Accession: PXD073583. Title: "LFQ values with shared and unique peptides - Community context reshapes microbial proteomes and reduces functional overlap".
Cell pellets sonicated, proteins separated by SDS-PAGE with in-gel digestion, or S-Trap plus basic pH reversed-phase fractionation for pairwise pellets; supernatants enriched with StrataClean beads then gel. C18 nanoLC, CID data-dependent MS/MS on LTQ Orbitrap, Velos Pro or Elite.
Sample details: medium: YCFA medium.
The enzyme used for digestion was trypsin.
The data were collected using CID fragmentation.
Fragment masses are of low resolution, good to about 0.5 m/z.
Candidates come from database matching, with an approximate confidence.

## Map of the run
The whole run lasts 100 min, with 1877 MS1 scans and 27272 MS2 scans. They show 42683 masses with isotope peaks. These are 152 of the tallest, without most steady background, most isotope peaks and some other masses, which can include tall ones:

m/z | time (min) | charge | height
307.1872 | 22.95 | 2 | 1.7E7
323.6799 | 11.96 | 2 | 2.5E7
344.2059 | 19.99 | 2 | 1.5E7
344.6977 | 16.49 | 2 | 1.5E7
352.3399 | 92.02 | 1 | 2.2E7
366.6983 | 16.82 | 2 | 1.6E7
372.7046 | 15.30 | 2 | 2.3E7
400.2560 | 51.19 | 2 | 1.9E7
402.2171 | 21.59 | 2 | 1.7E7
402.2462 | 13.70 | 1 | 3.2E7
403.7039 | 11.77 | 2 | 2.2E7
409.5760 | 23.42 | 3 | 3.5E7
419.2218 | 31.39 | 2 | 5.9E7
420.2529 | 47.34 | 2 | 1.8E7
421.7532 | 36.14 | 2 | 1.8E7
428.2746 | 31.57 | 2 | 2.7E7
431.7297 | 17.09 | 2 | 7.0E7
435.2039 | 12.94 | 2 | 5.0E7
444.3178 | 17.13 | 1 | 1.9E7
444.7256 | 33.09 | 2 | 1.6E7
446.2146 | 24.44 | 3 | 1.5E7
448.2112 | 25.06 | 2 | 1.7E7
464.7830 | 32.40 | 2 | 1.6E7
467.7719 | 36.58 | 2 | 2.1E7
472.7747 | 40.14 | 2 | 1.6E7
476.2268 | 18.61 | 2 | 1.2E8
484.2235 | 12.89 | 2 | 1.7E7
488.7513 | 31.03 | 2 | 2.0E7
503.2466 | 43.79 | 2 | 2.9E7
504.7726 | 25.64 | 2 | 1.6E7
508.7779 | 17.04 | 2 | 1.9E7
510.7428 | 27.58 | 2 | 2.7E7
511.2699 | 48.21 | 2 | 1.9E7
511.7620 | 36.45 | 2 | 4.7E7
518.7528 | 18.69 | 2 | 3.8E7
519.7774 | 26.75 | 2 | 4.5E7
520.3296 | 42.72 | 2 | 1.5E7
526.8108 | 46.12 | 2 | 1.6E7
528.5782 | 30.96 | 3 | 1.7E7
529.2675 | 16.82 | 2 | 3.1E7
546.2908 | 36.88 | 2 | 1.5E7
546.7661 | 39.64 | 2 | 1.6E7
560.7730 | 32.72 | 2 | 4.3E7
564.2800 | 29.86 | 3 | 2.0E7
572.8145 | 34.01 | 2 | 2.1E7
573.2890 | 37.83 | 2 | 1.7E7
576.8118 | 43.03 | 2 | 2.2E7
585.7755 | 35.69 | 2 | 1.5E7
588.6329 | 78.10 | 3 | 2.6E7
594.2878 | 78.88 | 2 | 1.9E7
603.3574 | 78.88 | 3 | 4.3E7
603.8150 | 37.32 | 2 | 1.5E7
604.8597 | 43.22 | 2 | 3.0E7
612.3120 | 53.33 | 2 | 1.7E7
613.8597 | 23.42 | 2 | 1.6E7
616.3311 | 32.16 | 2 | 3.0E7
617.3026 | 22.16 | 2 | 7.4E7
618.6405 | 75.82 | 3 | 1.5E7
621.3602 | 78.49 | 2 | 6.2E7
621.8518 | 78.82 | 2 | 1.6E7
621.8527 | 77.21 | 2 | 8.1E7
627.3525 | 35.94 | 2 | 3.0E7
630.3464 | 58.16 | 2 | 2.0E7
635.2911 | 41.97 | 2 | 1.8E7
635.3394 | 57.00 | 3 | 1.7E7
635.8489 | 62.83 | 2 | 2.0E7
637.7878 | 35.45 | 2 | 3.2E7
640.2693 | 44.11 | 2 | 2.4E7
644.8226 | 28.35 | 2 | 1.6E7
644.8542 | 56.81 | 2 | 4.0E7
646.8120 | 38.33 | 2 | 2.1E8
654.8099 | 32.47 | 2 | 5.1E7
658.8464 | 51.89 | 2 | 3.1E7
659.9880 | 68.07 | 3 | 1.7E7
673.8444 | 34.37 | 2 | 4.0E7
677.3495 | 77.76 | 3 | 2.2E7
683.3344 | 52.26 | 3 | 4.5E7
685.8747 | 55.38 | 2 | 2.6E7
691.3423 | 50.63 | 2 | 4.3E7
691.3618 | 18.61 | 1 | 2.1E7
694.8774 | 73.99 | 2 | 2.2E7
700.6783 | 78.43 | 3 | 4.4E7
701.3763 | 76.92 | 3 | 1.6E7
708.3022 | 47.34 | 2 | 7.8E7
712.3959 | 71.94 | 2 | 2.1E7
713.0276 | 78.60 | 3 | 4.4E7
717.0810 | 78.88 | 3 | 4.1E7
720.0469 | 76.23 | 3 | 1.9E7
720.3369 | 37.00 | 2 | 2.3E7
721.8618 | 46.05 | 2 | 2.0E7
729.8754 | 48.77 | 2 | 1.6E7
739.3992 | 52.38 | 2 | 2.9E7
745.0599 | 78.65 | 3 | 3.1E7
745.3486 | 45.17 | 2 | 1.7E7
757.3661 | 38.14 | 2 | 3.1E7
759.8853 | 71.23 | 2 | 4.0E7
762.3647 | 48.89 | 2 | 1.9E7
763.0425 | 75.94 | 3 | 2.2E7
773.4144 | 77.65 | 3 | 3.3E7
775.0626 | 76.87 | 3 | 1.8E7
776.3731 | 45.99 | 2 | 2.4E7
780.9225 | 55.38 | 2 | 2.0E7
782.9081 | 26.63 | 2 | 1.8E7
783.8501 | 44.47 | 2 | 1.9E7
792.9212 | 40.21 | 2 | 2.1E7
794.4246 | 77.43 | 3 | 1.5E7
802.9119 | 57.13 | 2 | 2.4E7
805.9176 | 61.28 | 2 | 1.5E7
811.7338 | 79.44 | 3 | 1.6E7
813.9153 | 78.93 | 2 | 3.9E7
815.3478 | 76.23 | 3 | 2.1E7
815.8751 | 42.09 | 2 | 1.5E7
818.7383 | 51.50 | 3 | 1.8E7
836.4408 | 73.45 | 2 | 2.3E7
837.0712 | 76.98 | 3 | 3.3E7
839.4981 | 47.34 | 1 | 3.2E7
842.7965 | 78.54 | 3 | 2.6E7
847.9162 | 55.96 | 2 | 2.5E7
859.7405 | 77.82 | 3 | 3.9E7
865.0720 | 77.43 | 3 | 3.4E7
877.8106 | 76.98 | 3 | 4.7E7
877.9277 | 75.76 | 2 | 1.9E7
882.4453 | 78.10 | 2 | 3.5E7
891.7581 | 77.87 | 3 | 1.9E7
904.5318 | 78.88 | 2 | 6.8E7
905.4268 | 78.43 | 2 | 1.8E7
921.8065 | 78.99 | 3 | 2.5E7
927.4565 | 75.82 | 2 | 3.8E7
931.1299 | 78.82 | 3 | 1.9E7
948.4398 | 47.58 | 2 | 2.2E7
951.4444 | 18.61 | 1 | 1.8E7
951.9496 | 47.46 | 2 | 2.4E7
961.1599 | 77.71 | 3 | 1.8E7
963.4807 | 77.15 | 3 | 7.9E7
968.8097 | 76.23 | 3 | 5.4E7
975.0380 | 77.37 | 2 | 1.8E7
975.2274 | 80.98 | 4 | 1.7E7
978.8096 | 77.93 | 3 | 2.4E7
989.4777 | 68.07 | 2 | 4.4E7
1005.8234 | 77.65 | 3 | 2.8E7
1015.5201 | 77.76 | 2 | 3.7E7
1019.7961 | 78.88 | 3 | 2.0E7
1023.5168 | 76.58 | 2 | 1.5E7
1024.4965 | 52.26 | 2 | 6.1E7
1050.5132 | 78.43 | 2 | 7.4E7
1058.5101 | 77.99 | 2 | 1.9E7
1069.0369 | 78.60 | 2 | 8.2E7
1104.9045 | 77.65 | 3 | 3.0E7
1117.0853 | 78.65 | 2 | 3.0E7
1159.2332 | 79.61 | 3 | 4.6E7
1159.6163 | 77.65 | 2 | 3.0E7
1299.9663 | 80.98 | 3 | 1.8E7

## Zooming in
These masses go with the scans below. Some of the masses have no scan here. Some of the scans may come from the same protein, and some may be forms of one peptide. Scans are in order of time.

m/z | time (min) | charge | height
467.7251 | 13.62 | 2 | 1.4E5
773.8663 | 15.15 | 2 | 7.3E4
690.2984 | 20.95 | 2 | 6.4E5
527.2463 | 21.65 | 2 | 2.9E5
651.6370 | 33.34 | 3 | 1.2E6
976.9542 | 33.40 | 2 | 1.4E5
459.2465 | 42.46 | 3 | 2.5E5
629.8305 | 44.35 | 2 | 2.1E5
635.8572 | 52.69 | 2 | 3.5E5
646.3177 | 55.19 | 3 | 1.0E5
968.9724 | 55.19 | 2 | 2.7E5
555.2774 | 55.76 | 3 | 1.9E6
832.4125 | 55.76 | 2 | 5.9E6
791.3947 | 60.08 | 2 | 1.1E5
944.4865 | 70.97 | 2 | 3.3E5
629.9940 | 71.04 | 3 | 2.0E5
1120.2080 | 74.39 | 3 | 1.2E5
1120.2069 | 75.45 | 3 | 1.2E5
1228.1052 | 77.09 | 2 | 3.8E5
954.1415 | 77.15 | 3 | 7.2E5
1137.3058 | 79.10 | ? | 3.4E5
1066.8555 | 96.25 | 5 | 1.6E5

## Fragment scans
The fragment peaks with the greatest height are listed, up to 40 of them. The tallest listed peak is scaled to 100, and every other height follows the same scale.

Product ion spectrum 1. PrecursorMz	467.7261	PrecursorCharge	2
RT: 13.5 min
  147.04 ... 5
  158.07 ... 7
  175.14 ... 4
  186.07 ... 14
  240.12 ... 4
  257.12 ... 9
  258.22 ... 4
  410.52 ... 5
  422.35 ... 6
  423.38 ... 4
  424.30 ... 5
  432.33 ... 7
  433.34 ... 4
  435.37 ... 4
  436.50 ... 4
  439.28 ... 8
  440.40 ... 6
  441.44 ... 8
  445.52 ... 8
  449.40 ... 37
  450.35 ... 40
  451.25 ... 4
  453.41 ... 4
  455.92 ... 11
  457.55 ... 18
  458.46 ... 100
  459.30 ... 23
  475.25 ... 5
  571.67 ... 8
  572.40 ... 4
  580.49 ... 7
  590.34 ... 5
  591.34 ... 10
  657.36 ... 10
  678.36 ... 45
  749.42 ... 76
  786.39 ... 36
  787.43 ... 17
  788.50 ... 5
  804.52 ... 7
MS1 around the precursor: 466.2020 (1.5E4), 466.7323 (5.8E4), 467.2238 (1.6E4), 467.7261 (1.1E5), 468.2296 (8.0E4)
Sequences that fit: {"NAASTDEVK": "confident"}
Protein: DNA-binding transcriptional regulator, LacI/PurR family (SAMN02745229_02964, A0A1M6AHE3, Butyrivibrio fibrisolvens)
Identified fragments:
458.46: parent-H2O++
749.42: y7
678.36: y6
186.07: b2
591.34: y5
257.12: b3
158.07: a2
147.04: y1
240.12: b3-NH3

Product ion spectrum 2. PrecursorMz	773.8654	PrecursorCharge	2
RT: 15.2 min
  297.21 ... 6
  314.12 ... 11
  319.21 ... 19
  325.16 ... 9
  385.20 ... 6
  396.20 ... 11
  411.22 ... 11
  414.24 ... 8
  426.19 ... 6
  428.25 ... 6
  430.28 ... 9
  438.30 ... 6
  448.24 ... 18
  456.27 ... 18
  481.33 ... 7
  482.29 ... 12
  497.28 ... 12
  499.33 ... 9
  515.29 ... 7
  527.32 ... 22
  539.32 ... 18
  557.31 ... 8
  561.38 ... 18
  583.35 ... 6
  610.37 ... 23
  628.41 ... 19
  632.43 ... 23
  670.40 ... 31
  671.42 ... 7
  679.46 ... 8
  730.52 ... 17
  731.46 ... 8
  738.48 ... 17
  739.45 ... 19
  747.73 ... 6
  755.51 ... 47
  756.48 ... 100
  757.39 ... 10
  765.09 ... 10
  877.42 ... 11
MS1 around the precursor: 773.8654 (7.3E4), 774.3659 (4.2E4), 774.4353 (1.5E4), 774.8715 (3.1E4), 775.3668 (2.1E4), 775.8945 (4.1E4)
Sequences that fit: {"KDDSQTTTPPAEEK": "tentative"}
Protein: Uncharacterized protein (SAMN02745229_03621, A0A1M6DYQ3, Butyrivibrio fibrisolvens), if the peptide is right
Identified fragments:
670.40: y6
877.42: b8
765.09: parent-H2O++
557.31: b5-NH3
671.42: y6 M+1
428.25: b4-H2O

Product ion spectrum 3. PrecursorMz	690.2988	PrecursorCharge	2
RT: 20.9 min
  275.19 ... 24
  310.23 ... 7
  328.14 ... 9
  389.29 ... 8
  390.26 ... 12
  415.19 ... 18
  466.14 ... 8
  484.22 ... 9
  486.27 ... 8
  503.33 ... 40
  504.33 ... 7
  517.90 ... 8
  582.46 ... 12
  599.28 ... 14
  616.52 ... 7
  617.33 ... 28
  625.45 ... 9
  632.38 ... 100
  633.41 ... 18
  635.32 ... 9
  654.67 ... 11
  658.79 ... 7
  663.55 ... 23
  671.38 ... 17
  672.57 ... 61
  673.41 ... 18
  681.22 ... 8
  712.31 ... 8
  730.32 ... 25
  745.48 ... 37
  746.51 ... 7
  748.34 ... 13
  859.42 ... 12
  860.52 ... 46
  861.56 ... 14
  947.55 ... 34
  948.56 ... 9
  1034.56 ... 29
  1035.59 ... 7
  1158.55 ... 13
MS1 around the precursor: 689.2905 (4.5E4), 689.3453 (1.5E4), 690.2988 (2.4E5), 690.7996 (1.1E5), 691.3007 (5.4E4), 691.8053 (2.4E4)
Sequences that fit: {"ESESSDIENNAGK": "confident"}
Protein: Amino acid adenylation domain-containing protein (SAMN02745229_03872, A0A1M6FAA3, Butyrivibrio fibrisolvens)
Identified fragments:
632.38: y6
860.52: y8
503.33: y5
745.48: y7
947.55: y9
1034.56: y10
617.33: b6-H2O
730.32: b7-H2O
275.19: y3
415.19: b4-H2O
633.41: y6 M+1
861.56: y8 M+1
1158.55: b11-H2O
748.34: b7
582.46: y11++
859.42: b8-H2O
328.14: b3-H2O
948.56: y9 M+1
635.32: b6
517.90: y10++
389.29: y4
681.22: parent-H2O++
486.27: y5-NH3
1035.59: y10 M+1
746.51: y7 M+1
504.33: y5 M+1

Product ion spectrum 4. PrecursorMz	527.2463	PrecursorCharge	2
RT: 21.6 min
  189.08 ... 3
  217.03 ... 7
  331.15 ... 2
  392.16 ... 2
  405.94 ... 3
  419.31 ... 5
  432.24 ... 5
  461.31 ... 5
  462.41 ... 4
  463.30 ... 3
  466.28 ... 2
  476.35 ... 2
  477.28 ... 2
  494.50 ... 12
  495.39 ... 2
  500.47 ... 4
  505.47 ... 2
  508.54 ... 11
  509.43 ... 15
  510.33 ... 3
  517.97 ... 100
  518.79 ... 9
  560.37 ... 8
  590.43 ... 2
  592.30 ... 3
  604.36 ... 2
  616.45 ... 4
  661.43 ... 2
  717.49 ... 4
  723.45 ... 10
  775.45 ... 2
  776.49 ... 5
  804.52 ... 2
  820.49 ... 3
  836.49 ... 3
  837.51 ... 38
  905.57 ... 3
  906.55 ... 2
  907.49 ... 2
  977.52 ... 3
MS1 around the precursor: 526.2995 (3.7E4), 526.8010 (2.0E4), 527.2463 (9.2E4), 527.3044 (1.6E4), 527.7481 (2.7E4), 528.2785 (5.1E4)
Sequences that fit: {"SENYQDVAK": "confident"}
Protein: Uncharacterized protein (SAMN02745229_00885, A0A1M5V600, Butyrivibrio fibrisolvens)
Identified fragments:
517.97: parent-H2O++
837.51: y7
494.50: b4
723.45: y6
560.37: y5
432.24: y4
419.31: y7++
189.08: a2
836.49: b7
820.49: y7-NH3
495.39: b4 M+1
604.36: b5-H2O
466.28: a4
907.49: b8
476.35: b4-H2O
331.15: b3

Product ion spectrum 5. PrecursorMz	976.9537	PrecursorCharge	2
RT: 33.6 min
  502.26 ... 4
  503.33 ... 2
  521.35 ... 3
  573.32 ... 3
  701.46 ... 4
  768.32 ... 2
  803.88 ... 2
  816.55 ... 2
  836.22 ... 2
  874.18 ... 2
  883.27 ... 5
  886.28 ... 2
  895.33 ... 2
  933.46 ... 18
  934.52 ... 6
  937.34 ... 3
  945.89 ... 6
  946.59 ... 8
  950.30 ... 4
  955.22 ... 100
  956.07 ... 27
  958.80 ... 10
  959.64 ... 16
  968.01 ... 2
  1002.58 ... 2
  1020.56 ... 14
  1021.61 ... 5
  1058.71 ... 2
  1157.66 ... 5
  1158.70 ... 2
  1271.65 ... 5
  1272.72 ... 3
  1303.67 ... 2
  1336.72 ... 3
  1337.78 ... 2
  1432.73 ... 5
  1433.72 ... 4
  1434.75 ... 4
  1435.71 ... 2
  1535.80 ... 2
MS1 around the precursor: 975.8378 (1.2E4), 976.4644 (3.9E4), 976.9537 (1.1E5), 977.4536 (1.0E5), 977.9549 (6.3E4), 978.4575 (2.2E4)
Sequences that fit: {"TSGTATYNHSPWESTSVK": "confident"}
Protein: Putative aldouronate transport system substrate-binding protein (SAMN02745229_03502, A0A1M6DBY3, Butyrivibrio fibrisolvens)
Identified fragments:
933.46: b9 or y8
1020.56: y9
1271.65: y11
1021.61: y9 M+1
1432.73: b13
1157.66: y10
1434.75: y12
1433.72: b13 M+1
1272.72: y11 M+1
521.35: y5
1158.70: y10 M+1
1435.71: y12 M+1
968.01: parent-H2O++
1303.67: b12
1535.80: y13

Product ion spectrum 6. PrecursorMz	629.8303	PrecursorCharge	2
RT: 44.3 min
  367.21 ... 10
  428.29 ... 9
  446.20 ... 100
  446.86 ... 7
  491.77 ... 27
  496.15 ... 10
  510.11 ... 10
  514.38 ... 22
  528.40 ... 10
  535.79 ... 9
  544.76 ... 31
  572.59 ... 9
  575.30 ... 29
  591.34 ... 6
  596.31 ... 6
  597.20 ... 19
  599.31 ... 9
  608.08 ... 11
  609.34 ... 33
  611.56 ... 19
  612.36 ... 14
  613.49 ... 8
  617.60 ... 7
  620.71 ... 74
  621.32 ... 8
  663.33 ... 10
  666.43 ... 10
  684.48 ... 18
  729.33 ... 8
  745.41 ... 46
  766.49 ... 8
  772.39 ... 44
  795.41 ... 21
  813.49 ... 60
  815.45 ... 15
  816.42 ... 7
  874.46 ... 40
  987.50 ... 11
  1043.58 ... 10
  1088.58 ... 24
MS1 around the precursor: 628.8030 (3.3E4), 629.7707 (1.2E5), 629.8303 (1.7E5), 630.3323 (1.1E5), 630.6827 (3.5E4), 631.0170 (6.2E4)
Sequences that fit: {"AVTLELGEPSDK": "confident"}
Protein: Putative aldouronate transport system substrate-binding protein (SAMN02745229_03502, A0A1M6DBY3, Butyrivibrio fibrisolvens)
Identified fragments:
446.20: y4
620.71: parent-H2O++
813.49: b8
745.41: y7
874.46: y8
609.34: b6-H2O
544.76: y10++
575.30: y5
1088.58: y10
514.38: b5
795.41: b8-H2O
684.48: b7
987.50: y9
367.21: b4-H2O
666.43: b7-H2O
428.29: y4-H2O

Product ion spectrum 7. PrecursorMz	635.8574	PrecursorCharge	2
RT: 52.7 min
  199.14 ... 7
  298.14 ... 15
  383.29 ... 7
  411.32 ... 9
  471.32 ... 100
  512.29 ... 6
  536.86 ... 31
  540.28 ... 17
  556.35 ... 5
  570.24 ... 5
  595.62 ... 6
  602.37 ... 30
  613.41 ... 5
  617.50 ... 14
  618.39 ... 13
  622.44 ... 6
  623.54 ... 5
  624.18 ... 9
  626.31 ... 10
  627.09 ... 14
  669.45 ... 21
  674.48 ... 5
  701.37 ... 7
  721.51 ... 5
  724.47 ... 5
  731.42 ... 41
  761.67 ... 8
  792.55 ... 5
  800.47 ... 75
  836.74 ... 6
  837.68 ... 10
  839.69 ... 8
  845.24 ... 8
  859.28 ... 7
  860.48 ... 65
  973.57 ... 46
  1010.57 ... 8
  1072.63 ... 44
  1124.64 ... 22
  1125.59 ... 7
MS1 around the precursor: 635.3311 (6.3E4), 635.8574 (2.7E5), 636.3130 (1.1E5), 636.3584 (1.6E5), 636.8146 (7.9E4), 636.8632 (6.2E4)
Sequences that fit: {"VVVLEEMPLNK": "confident"}
Protein: Amino acid adenylation domain-containing protein (SAMN02745229_03872, A0A1M6FAA3, Butyrivibrio fibrisolvens)
Identified fragments:
471.32: y4
800.47: b7
860.48: y7
973.57: y8
1072.63: y9
731.42: y6
536.86: y9++
602.37: y5
1124.64: b10
669.45: b6
540.28: b5
298.14: b3
627.09: parent-H2O++
411.32: b4
1010.57: b9
383.29: a4
1125.59: b10 M+1
199.14: b2
512.29: a5

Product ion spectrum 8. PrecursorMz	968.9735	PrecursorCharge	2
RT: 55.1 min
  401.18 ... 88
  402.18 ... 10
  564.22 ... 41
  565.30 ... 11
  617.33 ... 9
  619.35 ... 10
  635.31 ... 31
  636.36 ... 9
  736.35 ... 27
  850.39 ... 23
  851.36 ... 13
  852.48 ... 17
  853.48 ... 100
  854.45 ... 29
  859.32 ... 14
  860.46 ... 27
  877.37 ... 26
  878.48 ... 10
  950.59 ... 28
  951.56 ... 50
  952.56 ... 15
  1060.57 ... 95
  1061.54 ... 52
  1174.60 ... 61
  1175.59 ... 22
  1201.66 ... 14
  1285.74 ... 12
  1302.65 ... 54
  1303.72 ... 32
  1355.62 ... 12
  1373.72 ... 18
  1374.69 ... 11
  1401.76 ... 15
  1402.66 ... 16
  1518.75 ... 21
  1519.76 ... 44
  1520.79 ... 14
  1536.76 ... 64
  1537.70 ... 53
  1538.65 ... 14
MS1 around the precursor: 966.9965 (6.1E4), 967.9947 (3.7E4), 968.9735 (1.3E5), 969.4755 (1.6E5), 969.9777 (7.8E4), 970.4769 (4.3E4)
Sequences that fit: {"TAESFVQNPLNTAYPER": "confident"}
Protein: Amino acid adenylation domain-containing protein (SAMN02745229_03872, A0A1M6FAA3, Butyrivibrio fibrisolvens)
Identified fragments:
1060.57: y9
401.18: y3
1536.76: b14
1174.60: y10
1302.65: y11
1537.70: b14 M+1
1061.54: y9 M+1
1519.76: b14-NH3
564.22: y4
1303.72: y11 M+1
635.31: y5 or b6
860.46: b8-NH3
736.35: y6
877.37: b8
850.39: y7
1175.59: y10 M+1
1518.75: b14-H2O
1373.72: b13
1402.66: y12 M+1
1401.76: y12
1520.79: b14-NH3 M+1
859.32: b8-H2O
1201.66: b11
851.36: y7 M+1
1355.62: b13-H2O
565.30: y4 M+1
1374.69: b13 M+1
402.18: y3 M+1
878.48: b8 M+1
617.33: b6-H2O or y5-H2O

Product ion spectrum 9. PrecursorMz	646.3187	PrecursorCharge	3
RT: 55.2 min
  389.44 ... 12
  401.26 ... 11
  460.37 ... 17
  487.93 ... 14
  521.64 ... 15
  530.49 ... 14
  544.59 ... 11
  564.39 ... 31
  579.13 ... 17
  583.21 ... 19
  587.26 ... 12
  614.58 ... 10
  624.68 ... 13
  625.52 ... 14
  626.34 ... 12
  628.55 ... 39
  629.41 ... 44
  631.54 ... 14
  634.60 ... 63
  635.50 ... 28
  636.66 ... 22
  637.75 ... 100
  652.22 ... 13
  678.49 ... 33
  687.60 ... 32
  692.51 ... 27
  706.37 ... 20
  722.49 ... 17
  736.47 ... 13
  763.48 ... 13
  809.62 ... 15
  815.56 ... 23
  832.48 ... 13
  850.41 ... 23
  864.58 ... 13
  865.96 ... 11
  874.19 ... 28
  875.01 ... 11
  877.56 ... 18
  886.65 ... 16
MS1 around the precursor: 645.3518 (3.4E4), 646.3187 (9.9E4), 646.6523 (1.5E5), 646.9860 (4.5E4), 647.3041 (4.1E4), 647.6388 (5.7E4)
The same neutral mass as scan 8, in a different charge state and at about the same time. The peaks in common include scan 8's b8, y3, y4, y6 and y7.
Sequences that fit: {"TAESFVQNPLNTAYPER": "confident"}
Protein: Amino acid adenylation domain-containing protein (SAMN02745229_03872, A0A1M6FAA3, Butyrivibrio fibrisolvens)
Identified fragments:
678.49: b13-H2O++
687.60: b13++
564.39: y4
850.41: y7
877.56: b8
487.93: b9++
736.47: y6
763.48: b7
832.48: y7-H2O
652.22: y11++ or b12++
389.44: b4
401.26: y3
544.59: b10++

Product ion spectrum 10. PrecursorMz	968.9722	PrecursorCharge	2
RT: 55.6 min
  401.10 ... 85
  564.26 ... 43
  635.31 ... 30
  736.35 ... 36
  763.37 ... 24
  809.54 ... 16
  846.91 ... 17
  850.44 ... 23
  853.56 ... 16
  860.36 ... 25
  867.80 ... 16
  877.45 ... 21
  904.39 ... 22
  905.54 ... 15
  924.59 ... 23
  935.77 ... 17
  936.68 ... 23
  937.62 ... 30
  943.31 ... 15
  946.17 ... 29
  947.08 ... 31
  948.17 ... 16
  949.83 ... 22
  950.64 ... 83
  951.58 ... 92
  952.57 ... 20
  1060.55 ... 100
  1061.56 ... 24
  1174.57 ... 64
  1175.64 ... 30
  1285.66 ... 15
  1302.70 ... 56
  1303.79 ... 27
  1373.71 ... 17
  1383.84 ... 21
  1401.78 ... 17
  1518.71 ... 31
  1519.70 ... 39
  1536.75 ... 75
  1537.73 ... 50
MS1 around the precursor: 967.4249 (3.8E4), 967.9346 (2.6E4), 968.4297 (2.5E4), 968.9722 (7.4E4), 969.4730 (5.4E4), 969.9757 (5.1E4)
The same precursor as scan 8 and at about the same time. The peaks in common include scan 8's y3, y4, y6, y7, y9, y10, y11 and y12.
Sequences that fit: {"TAESFVQNPLNTAYPER": "confident"}
Protein: Amino acid adenylation domain-containing protein (SAMN02745229_03872, A0A1M6FAA3, Butyrivibrio fibrisolvens)
Identified fragments:
1060.55: y9
401.10: y3
1536.75: b14
1174.57: y10
1302.70: y11
1537.73: b14 M+1
564.26: y4
1519.70: b14-NH3
736.35: y6
1518.71: b14-H2O
1175.64: y10 M+1
635.31: b6 or y5
1303.79: y11 M+1
860.36: b8-NH3
763.37: b7
1061.56: y9 M+1
850.44: y7
877.45: b8
1373.71: b13
1401.78: y12
809.54: y14-H2O++
1285.66: y11-NH3 or b12-NH3

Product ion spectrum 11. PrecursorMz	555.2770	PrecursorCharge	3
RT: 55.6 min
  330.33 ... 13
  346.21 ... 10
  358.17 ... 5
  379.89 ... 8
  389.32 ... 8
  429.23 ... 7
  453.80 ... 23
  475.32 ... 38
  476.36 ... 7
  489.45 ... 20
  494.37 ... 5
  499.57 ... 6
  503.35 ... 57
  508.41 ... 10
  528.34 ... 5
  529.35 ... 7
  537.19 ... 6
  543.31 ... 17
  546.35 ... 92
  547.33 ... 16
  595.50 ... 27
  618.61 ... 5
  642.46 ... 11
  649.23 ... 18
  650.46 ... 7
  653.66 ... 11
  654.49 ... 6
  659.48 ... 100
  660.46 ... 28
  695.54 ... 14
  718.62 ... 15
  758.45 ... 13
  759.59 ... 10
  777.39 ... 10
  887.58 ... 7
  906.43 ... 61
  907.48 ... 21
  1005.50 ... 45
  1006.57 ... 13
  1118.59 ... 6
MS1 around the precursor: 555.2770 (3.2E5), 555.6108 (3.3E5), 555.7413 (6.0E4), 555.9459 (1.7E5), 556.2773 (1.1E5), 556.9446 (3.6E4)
Sequences that fit: {"LDEAGYQEVLAEAQK": "confident"}
Protein: Putative aldouronate transport system substrate-binding protein (SAMN02745229_03502, A0A1M6DBY3, Butyrivibrio fibrisolvens)
Identified fragments:
659.48: y6
546.35: y5
906.43: b8
503.35: b9++
1005.50: b9
475.32: y4
660.46: y6 M+1
595.50: b11++
453.80: b8++
907.48: b8 M+1
649.23: b6
547.33: y5 M+1
718.62: y13++
695.54: b13++
1006.57: b9 M+1
758.45: y7
330.33: y6++ or a3
642.46: y6-NH3
508.41: y9++
777.39: b7
346.21: y3
389.32: b7++
379.89: y7++
476.36: y4 M+1
887.58: y8
429.23: b4
529.35: y5-NH3
1118.59: b10
358.17: b3
494.37: b9-H2O++
618.61: y11++
528.34: y5-H2O

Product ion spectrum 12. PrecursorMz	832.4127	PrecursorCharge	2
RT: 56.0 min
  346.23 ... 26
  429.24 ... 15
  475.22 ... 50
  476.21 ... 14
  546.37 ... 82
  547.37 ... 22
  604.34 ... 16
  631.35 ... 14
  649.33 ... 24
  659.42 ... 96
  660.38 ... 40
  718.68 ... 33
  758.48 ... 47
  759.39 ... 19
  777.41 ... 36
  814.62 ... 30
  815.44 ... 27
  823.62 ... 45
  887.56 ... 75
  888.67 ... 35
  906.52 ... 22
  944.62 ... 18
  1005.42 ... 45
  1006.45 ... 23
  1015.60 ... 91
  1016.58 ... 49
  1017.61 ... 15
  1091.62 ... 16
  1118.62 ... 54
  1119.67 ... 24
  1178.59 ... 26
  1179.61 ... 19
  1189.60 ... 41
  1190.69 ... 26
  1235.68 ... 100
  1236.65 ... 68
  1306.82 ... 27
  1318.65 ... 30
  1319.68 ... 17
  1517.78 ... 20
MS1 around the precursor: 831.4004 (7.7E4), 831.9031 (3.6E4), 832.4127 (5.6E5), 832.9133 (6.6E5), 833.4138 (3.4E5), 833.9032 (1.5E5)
Same neutral mass as scan 11, in a different charge state and at about the same time. Shared peaks include that scan's b10, y3, y4, y5, y6, y7, y8 and y13++.
Sequences that fit: {"LDEAGYQEVLAEAQK": "confident"}
Protein: Putative aldouronate transport system substrate-binding protein (SAMN02745229_03502, A0A1M6DBY3, Butyrivibrio fibrisolvens)
Identified fragments:
1235.68: y11
659.42: y6
1015.60: y9
546.37: y5
887.56: y8
1236.65: y11 M+1
1118.62: b10
475.22: y4
1016.58: y9 M+1
758.48: y7
1005.42: b9
823.62: parent-H2O++
1189.60: b11
660.38: y6 M+1
777.41: b7
888.67: y8 M+1
718.68: y13++
1318.65: b12
1306.82: y12
346.23: y3
1190.69: b11 M+1
1178.59: y10
649.33: b6
1119.67: b10 M+1
1006.45: b9 M+1
906.52: b8
547.37: y5 M+1
1517.78: b14
1179.61: y10 M+1
1319.68: b12 M+1
429.24: b4
631.35: b6-H2O
476.21: y4 M+1

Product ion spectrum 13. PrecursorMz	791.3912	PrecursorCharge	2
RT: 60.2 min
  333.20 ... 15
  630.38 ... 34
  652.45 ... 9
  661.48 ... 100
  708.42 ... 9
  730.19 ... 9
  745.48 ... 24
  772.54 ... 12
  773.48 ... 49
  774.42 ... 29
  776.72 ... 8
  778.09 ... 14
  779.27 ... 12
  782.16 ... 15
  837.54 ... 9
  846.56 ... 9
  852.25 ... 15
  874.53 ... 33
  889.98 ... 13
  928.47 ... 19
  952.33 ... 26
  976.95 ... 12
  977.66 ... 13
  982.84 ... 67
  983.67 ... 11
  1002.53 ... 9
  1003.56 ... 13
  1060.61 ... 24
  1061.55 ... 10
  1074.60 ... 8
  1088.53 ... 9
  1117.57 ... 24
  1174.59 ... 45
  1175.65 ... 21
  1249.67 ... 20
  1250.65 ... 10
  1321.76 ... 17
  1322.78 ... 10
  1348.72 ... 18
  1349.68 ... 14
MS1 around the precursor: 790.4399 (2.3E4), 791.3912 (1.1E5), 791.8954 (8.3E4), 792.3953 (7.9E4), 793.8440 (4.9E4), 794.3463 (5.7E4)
Sequences that fit: {"FLFGGGEEDPTVVSK": "confident"}
Protein: Uncharacterized protein (SAMN02745229_03621, A0A1M6DYQ3, Butyrivibrio fibrisolvens)
Identified fragments:
661.48: y13++
1174.59: y12
630.38: y6
874.53: y8
952.33: b9
1117.57: y11
745.48: y7
1060.61: y10
1175.65: y12 M+1
1249.67: b12
1348.72: b13
1321.76: y13
333.20: y3
1349.68: b13 M+1
1003.56: y9
1250.65: b12 M+1
1322.78: y13 M+1
1061.55: y10 M+1
837.54: b8
708.42: b7

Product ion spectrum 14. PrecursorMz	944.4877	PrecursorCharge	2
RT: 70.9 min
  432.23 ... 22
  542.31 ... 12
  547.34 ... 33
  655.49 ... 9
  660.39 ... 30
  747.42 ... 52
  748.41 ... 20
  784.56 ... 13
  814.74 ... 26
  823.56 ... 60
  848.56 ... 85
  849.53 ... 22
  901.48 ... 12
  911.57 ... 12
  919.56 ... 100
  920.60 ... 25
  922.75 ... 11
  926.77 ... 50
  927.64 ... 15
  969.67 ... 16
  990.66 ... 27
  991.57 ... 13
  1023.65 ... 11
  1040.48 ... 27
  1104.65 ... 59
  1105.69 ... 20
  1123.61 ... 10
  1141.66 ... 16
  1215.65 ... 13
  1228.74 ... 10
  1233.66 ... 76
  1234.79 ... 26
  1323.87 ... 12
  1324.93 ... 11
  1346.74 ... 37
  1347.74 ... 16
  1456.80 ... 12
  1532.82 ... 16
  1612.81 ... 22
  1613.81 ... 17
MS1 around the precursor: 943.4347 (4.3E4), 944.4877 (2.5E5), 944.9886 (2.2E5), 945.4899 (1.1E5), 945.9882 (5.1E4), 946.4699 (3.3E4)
Sequences that fit: {"IELGEIENAATSIDGVTR": "confident"}
Protein: Amino acid adenylation domain-containing protein (SAMN02745229_03872, A0A1M6FAA3, Butyrivibrio fibrisolvens)
Identified fragments:
919.56: y9
848.56: y8
1233.66: y12
823.56: y16++
1104.65: y11
747.42: y7
1346.74: y13
547.34: y5
660.39: y6
1040.48: b10
990.66: y10
1234.79: y12 M+1
920.60: y9 M+1
1612.81: b16
432.23: y4
849.53: y8 M+1
1105.69: y11 M+1
748.41: y7 M+1
1613.81: b16 M+1
969.67: b9
1532.82: y15
1347.74: y13 M+1
1141.66: b11
784.56: b7
1215.65: y12-H2O
991.57: y10 M+1
901.48: y9-H2O
542.31: b5
1456.80: b14
1023.65: b10-NH3
1123.61: b11-H2O
1228.74: b12
655.49: b6

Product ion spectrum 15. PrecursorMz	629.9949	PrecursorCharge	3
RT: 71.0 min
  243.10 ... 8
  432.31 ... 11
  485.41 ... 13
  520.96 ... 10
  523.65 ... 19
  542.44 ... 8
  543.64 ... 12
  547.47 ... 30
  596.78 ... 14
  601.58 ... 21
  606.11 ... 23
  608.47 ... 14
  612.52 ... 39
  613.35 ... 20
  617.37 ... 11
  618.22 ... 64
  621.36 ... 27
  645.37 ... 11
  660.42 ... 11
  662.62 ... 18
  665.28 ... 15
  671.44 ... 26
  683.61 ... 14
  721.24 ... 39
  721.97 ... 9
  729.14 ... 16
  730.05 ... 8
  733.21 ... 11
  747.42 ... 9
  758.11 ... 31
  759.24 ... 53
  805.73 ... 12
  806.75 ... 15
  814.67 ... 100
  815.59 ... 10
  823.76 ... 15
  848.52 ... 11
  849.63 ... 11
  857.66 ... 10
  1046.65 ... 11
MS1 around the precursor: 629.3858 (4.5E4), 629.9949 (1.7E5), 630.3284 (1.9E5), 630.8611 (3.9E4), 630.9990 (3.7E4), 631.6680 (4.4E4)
Same neutral mass as scan 14, at another charge and at about the same time. The peaks in common include scan 14's b5, y4, y5, y6, y7, y8 and y16++.
Sequences that fit: {"IELGEIENAATSIDGVTR": "fairly confident"}
Protein: Amino acid adenylation domain-containing protein (SAMN02745229_03872, A0A1M6FAA3, Butyrivibrio fibrisolvens)
Identified fragments:
547.47: y5
671.44: b13++
662.62: b13-H2O++
729.14: b14++
823.76: y16++
608.47: y12-H2O++
485.41: b9++
432.31: y4
660.42: y6
617.37: y12++
848.52: y8
520.96: b10++
857.66: b17++
747.42: y7
243.10: b2
542.44: b5

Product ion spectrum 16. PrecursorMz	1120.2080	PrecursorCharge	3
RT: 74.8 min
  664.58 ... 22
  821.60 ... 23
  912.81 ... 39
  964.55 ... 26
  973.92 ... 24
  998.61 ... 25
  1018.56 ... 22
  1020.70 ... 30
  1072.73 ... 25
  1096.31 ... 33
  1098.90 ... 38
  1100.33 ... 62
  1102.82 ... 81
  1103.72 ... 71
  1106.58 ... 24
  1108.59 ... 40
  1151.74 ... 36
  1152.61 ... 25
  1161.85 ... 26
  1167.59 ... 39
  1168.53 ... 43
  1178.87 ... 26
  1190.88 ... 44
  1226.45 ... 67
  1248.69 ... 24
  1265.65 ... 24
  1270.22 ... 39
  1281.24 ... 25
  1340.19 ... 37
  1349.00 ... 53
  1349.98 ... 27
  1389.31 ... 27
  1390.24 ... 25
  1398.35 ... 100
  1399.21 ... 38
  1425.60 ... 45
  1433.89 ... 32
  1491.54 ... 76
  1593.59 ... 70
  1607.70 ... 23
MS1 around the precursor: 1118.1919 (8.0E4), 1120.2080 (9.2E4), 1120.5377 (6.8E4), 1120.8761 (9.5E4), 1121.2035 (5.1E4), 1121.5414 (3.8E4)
Sequences that fit: {"AVTLELGEPSDKVDLYDTFNN(+0.98)GASGTVANGFR": "leaning", "AVTLELGEPSDKVDLYDTFN(+0.98)NGASGTVANGFR": "doubtful"}
The fragments leave the site open.
Protein: Putative aldouronate transport system substrate-binding protein (SAMN02745229_03502, A0A1M6DBY3, Butyrivibrio fibrisolvens)
Identified fragments for the first candidate:
1398.35: b27++
1226.45: b23++
1349.00: b26++
1190.88: b22++
1151.74: y12
1433.89: b28++
1389.31: b27-H2O++
1161.85: b21++
1152.61: y12 M+1
1265.65: y13
1248.69: y13-NH3
973.92: b18++
821.60: y8
1018.56: y11-H2O

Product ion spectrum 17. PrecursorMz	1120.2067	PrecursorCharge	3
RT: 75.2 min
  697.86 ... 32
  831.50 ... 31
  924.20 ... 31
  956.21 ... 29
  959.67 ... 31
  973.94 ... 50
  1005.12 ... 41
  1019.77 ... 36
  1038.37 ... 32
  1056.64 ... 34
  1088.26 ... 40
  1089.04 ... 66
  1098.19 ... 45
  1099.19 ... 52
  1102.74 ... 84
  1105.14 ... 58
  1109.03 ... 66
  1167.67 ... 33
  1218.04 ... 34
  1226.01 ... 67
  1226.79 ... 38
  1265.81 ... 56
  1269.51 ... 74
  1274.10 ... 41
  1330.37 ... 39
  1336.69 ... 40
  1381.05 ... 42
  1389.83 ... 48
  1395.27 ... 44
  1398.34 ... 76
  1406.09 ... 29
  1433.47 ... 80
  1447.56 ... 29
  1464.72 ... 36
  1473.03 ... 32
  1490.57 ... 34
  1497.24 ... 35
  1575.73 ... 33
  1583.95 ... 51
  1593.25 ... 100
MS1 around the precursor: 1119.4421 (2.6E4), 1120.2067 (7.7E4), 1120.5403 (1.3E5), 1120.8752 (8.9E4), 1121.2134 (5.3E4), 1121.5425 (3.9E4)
Sequences that fit: {"AVTLELGEPSDKVDLYDTFNN(+0.98)GASGTVANGFR": "tentative", "AVTLELGEPSDKVDLYDTFN(+0.98)NGASGTVANGFR": "doubtful"}
The fragments leave the site open.
Protein: Putative aldouronate transport system substrate-binding protein (SAMN02745229_03502, A0A1M6DBY3, Butyrivibrio fibrisolvens), if the peptide is right
Identified fragments for the first candidate:
1593.25: b31++
1398.34: b27++
1269.51: b24++
1226.01: b23++
1265.81: y13
973.94: b18++
1490.57: b29++

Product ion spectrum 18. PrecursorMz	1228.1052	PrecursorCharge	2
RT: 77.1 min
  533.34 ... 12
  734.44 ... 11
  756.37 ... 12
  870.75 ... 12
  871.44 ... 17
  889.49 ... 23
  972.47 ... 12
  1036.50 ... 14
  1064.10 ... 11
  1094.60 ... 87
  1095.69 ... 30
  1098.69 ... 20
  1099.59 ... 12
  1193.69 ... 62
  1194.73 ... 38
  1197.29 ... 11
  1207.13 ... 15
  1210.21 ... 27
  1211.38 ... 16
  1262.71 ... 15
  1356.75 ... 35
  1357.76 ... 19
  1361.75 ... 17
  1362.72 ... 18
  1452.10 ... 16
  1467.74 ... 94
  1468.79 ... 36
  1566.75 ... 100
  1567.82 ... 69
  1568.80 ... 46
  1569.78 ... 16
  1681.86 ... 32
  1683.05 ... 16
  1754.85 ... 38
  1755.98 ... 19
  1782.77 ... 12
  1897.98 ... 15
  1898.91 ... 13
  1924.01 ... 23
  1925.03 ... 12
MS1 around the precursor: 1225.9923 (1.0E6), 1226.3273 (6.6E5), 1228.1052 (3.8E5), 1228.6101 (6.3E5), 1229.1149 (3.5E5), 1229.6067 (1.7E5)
Sequences that fit: {"MLEALDTDPLYVNFTSGSTGVPK": "fairly confident"}
Protein: Amino acid adenylation domain-containing protein (SAMN02745229_03872, A0A1M6FAA3, Butyrivibrio fibrisolvens)
Identified fragments:
1566.75: y15
1094.60: y11
1567.82: y15 M+1
1193.69: y12
1194.73: y12 M+1
1356.75: y13
1681.86: y16
1095.69: y11 M+1
889.49: b8
1357.76: y13 M+1
871.44: b8-H2O
1361.75: b12
1683.05: y16 M+1
1262.71: b11
1897.98: y18
1898.91: y18 M+1
756.37: b7-H2O
1099.59: b10

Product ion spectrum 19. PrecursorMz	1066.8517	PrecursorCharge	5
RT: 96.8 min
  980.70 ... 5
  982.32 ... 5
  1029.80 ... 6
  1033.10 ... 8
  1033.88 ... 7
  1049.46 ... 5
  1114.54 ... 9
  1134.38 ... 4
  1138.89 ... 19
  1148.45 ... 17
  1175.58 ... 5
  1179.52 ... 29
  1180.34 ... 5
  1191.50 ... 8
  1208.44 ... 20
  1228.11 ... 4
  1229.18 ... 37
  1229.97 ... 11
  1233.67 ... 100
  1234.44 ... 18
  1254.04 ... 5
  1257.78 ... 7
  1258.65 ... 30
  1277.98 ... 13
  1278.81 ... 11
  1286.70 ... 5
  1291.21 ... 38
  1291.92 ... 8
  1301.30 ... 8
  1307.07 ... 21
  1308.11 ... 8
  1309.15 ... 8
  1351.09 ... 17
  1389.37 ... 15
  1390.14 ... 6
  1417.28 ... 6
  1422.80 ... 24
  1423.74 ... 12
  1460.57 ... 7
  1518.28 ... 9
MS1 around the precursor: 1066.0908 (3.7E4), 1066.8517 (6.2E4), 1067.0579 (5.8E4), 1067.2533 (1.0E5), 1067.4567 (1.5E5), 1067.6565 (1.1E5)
Sequences that fit: no reliable match

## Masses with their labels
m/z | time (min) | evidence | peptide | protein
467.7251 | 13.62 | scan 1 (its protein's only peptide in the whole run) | NAASTDEVK | DNA-binding transcriptional regulator, LacI/PurR family (A0A1M6AHE3) (rests on one peptide)
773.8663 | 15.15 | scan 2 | KDDSQTTTPPAEEK (only a guess) | Uncharacterized protein (A0A1M6DYQ3), if the peptide is right
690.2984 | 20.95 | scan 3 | ESESSDIENNAGK | Amino acid adenylation domain-containing protein (A0A1M6FAA3)
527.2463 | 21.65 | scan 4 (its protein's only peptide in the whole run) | SENYQDVAK | Uncharacterized protein (A0A1M5V600) (rests on one peptide)
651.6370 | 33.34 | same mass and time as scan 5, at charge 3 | TSGTATYNHSPWESTSVK | Putative aldouronate transport system substrate-binding protein (A0A1M6DBY3)
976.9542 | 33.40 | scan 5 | TSGTATYNHSPWESTSVK | Putative aldouronate transport system substrate-binding protein (A0A1M6DBY3)
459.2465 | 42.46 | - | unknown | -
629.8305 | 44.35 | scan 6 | AVTLELGEPSDK | Putative aldouronate transport system substrate-binding protein (A0A1M6DBY3)
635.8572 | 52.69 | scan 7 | VVVLEEMPLNK | Amino acid adenylation domain-containing protein (A0A1M6FAA3)
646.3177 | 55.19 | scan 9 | TAESFVQNPLNTAYPER | Amino acid adenylation domain-containing protein (A0A1M6FAA3)
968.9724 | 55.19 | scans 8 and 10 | TAESFVQNPLNTAYPER | Amino acid adenylation domain-containing protein (A0A1M6FAA3)
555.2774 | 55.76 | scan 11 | LDEAGYQEVLAEAQK | Putative aldouronate transport system substrate-binding protein (A0A1M6DBY3)
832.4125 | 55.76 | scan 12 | LDEAGYQEVLAEAQK | Putative aldouronate transport system substrate-binding protein (A0A1M6DBY3)
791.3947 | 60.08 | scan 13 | FLFGGGEEDPTVVSK | Uncharacterized protein (A0A1M6DYQ3)
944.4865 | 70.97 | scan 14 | IELGEIENAATSIDGVTR | Amino acid adenylation domain-containing protein (A0A1M6FAA3)
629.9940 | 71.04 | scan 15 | IELGEIENAATSIDGVTR | Amino acid adenylation domain-containing protein (A0A1M6FAA3)
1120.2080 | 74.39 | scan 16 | AVTLELGEPSDKVDLYDTFNN(+0.98)GASGTVANGFR (site uncertain) | Putative aldouronate transport system substrate-binding protein (A0A1M6DBY3)
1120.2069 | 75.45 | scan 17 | AVTLELGEPSDKVDLYDTFNN(+0.98)GASGTVANGFR (only a guess) | Putative aldouronate transport system substrate-binding protein (A0A1M6DBY3), if the peptide is right
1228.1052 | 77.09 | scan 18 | MLEALDTDPLYVNFTSGSTGVPK | Amino acid adenylation domain-containing protein (A0A1M6FAA3)
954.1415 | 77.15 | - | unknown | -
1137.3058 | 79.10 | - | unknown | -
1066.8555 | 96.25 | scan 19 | unknown | -

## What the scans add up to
- Scans 3, 7, 8, 9, 10, 14, 15 and 18: 5 peptides of Amino acid adenylation domain-containing protein (SAMN02745229_03872, A0A1M6FAA3, Butyrivibrio fibrisolvens). These scans cover residues 133-145, 164-186, 396-412, 445-462 and 504-514 of its 530 residues.
- Scans 5, 6, 11, 12 and 16: 4 peptides of Putative aldouronate transport system substrate-binding protein (SAMN02745229_03502, A0A1M6DBY3, Butyrivibrio fibrisolvens). These scans cover residues 411-460 and 505-519 of its 528 residues. Scan 17 may belong here too.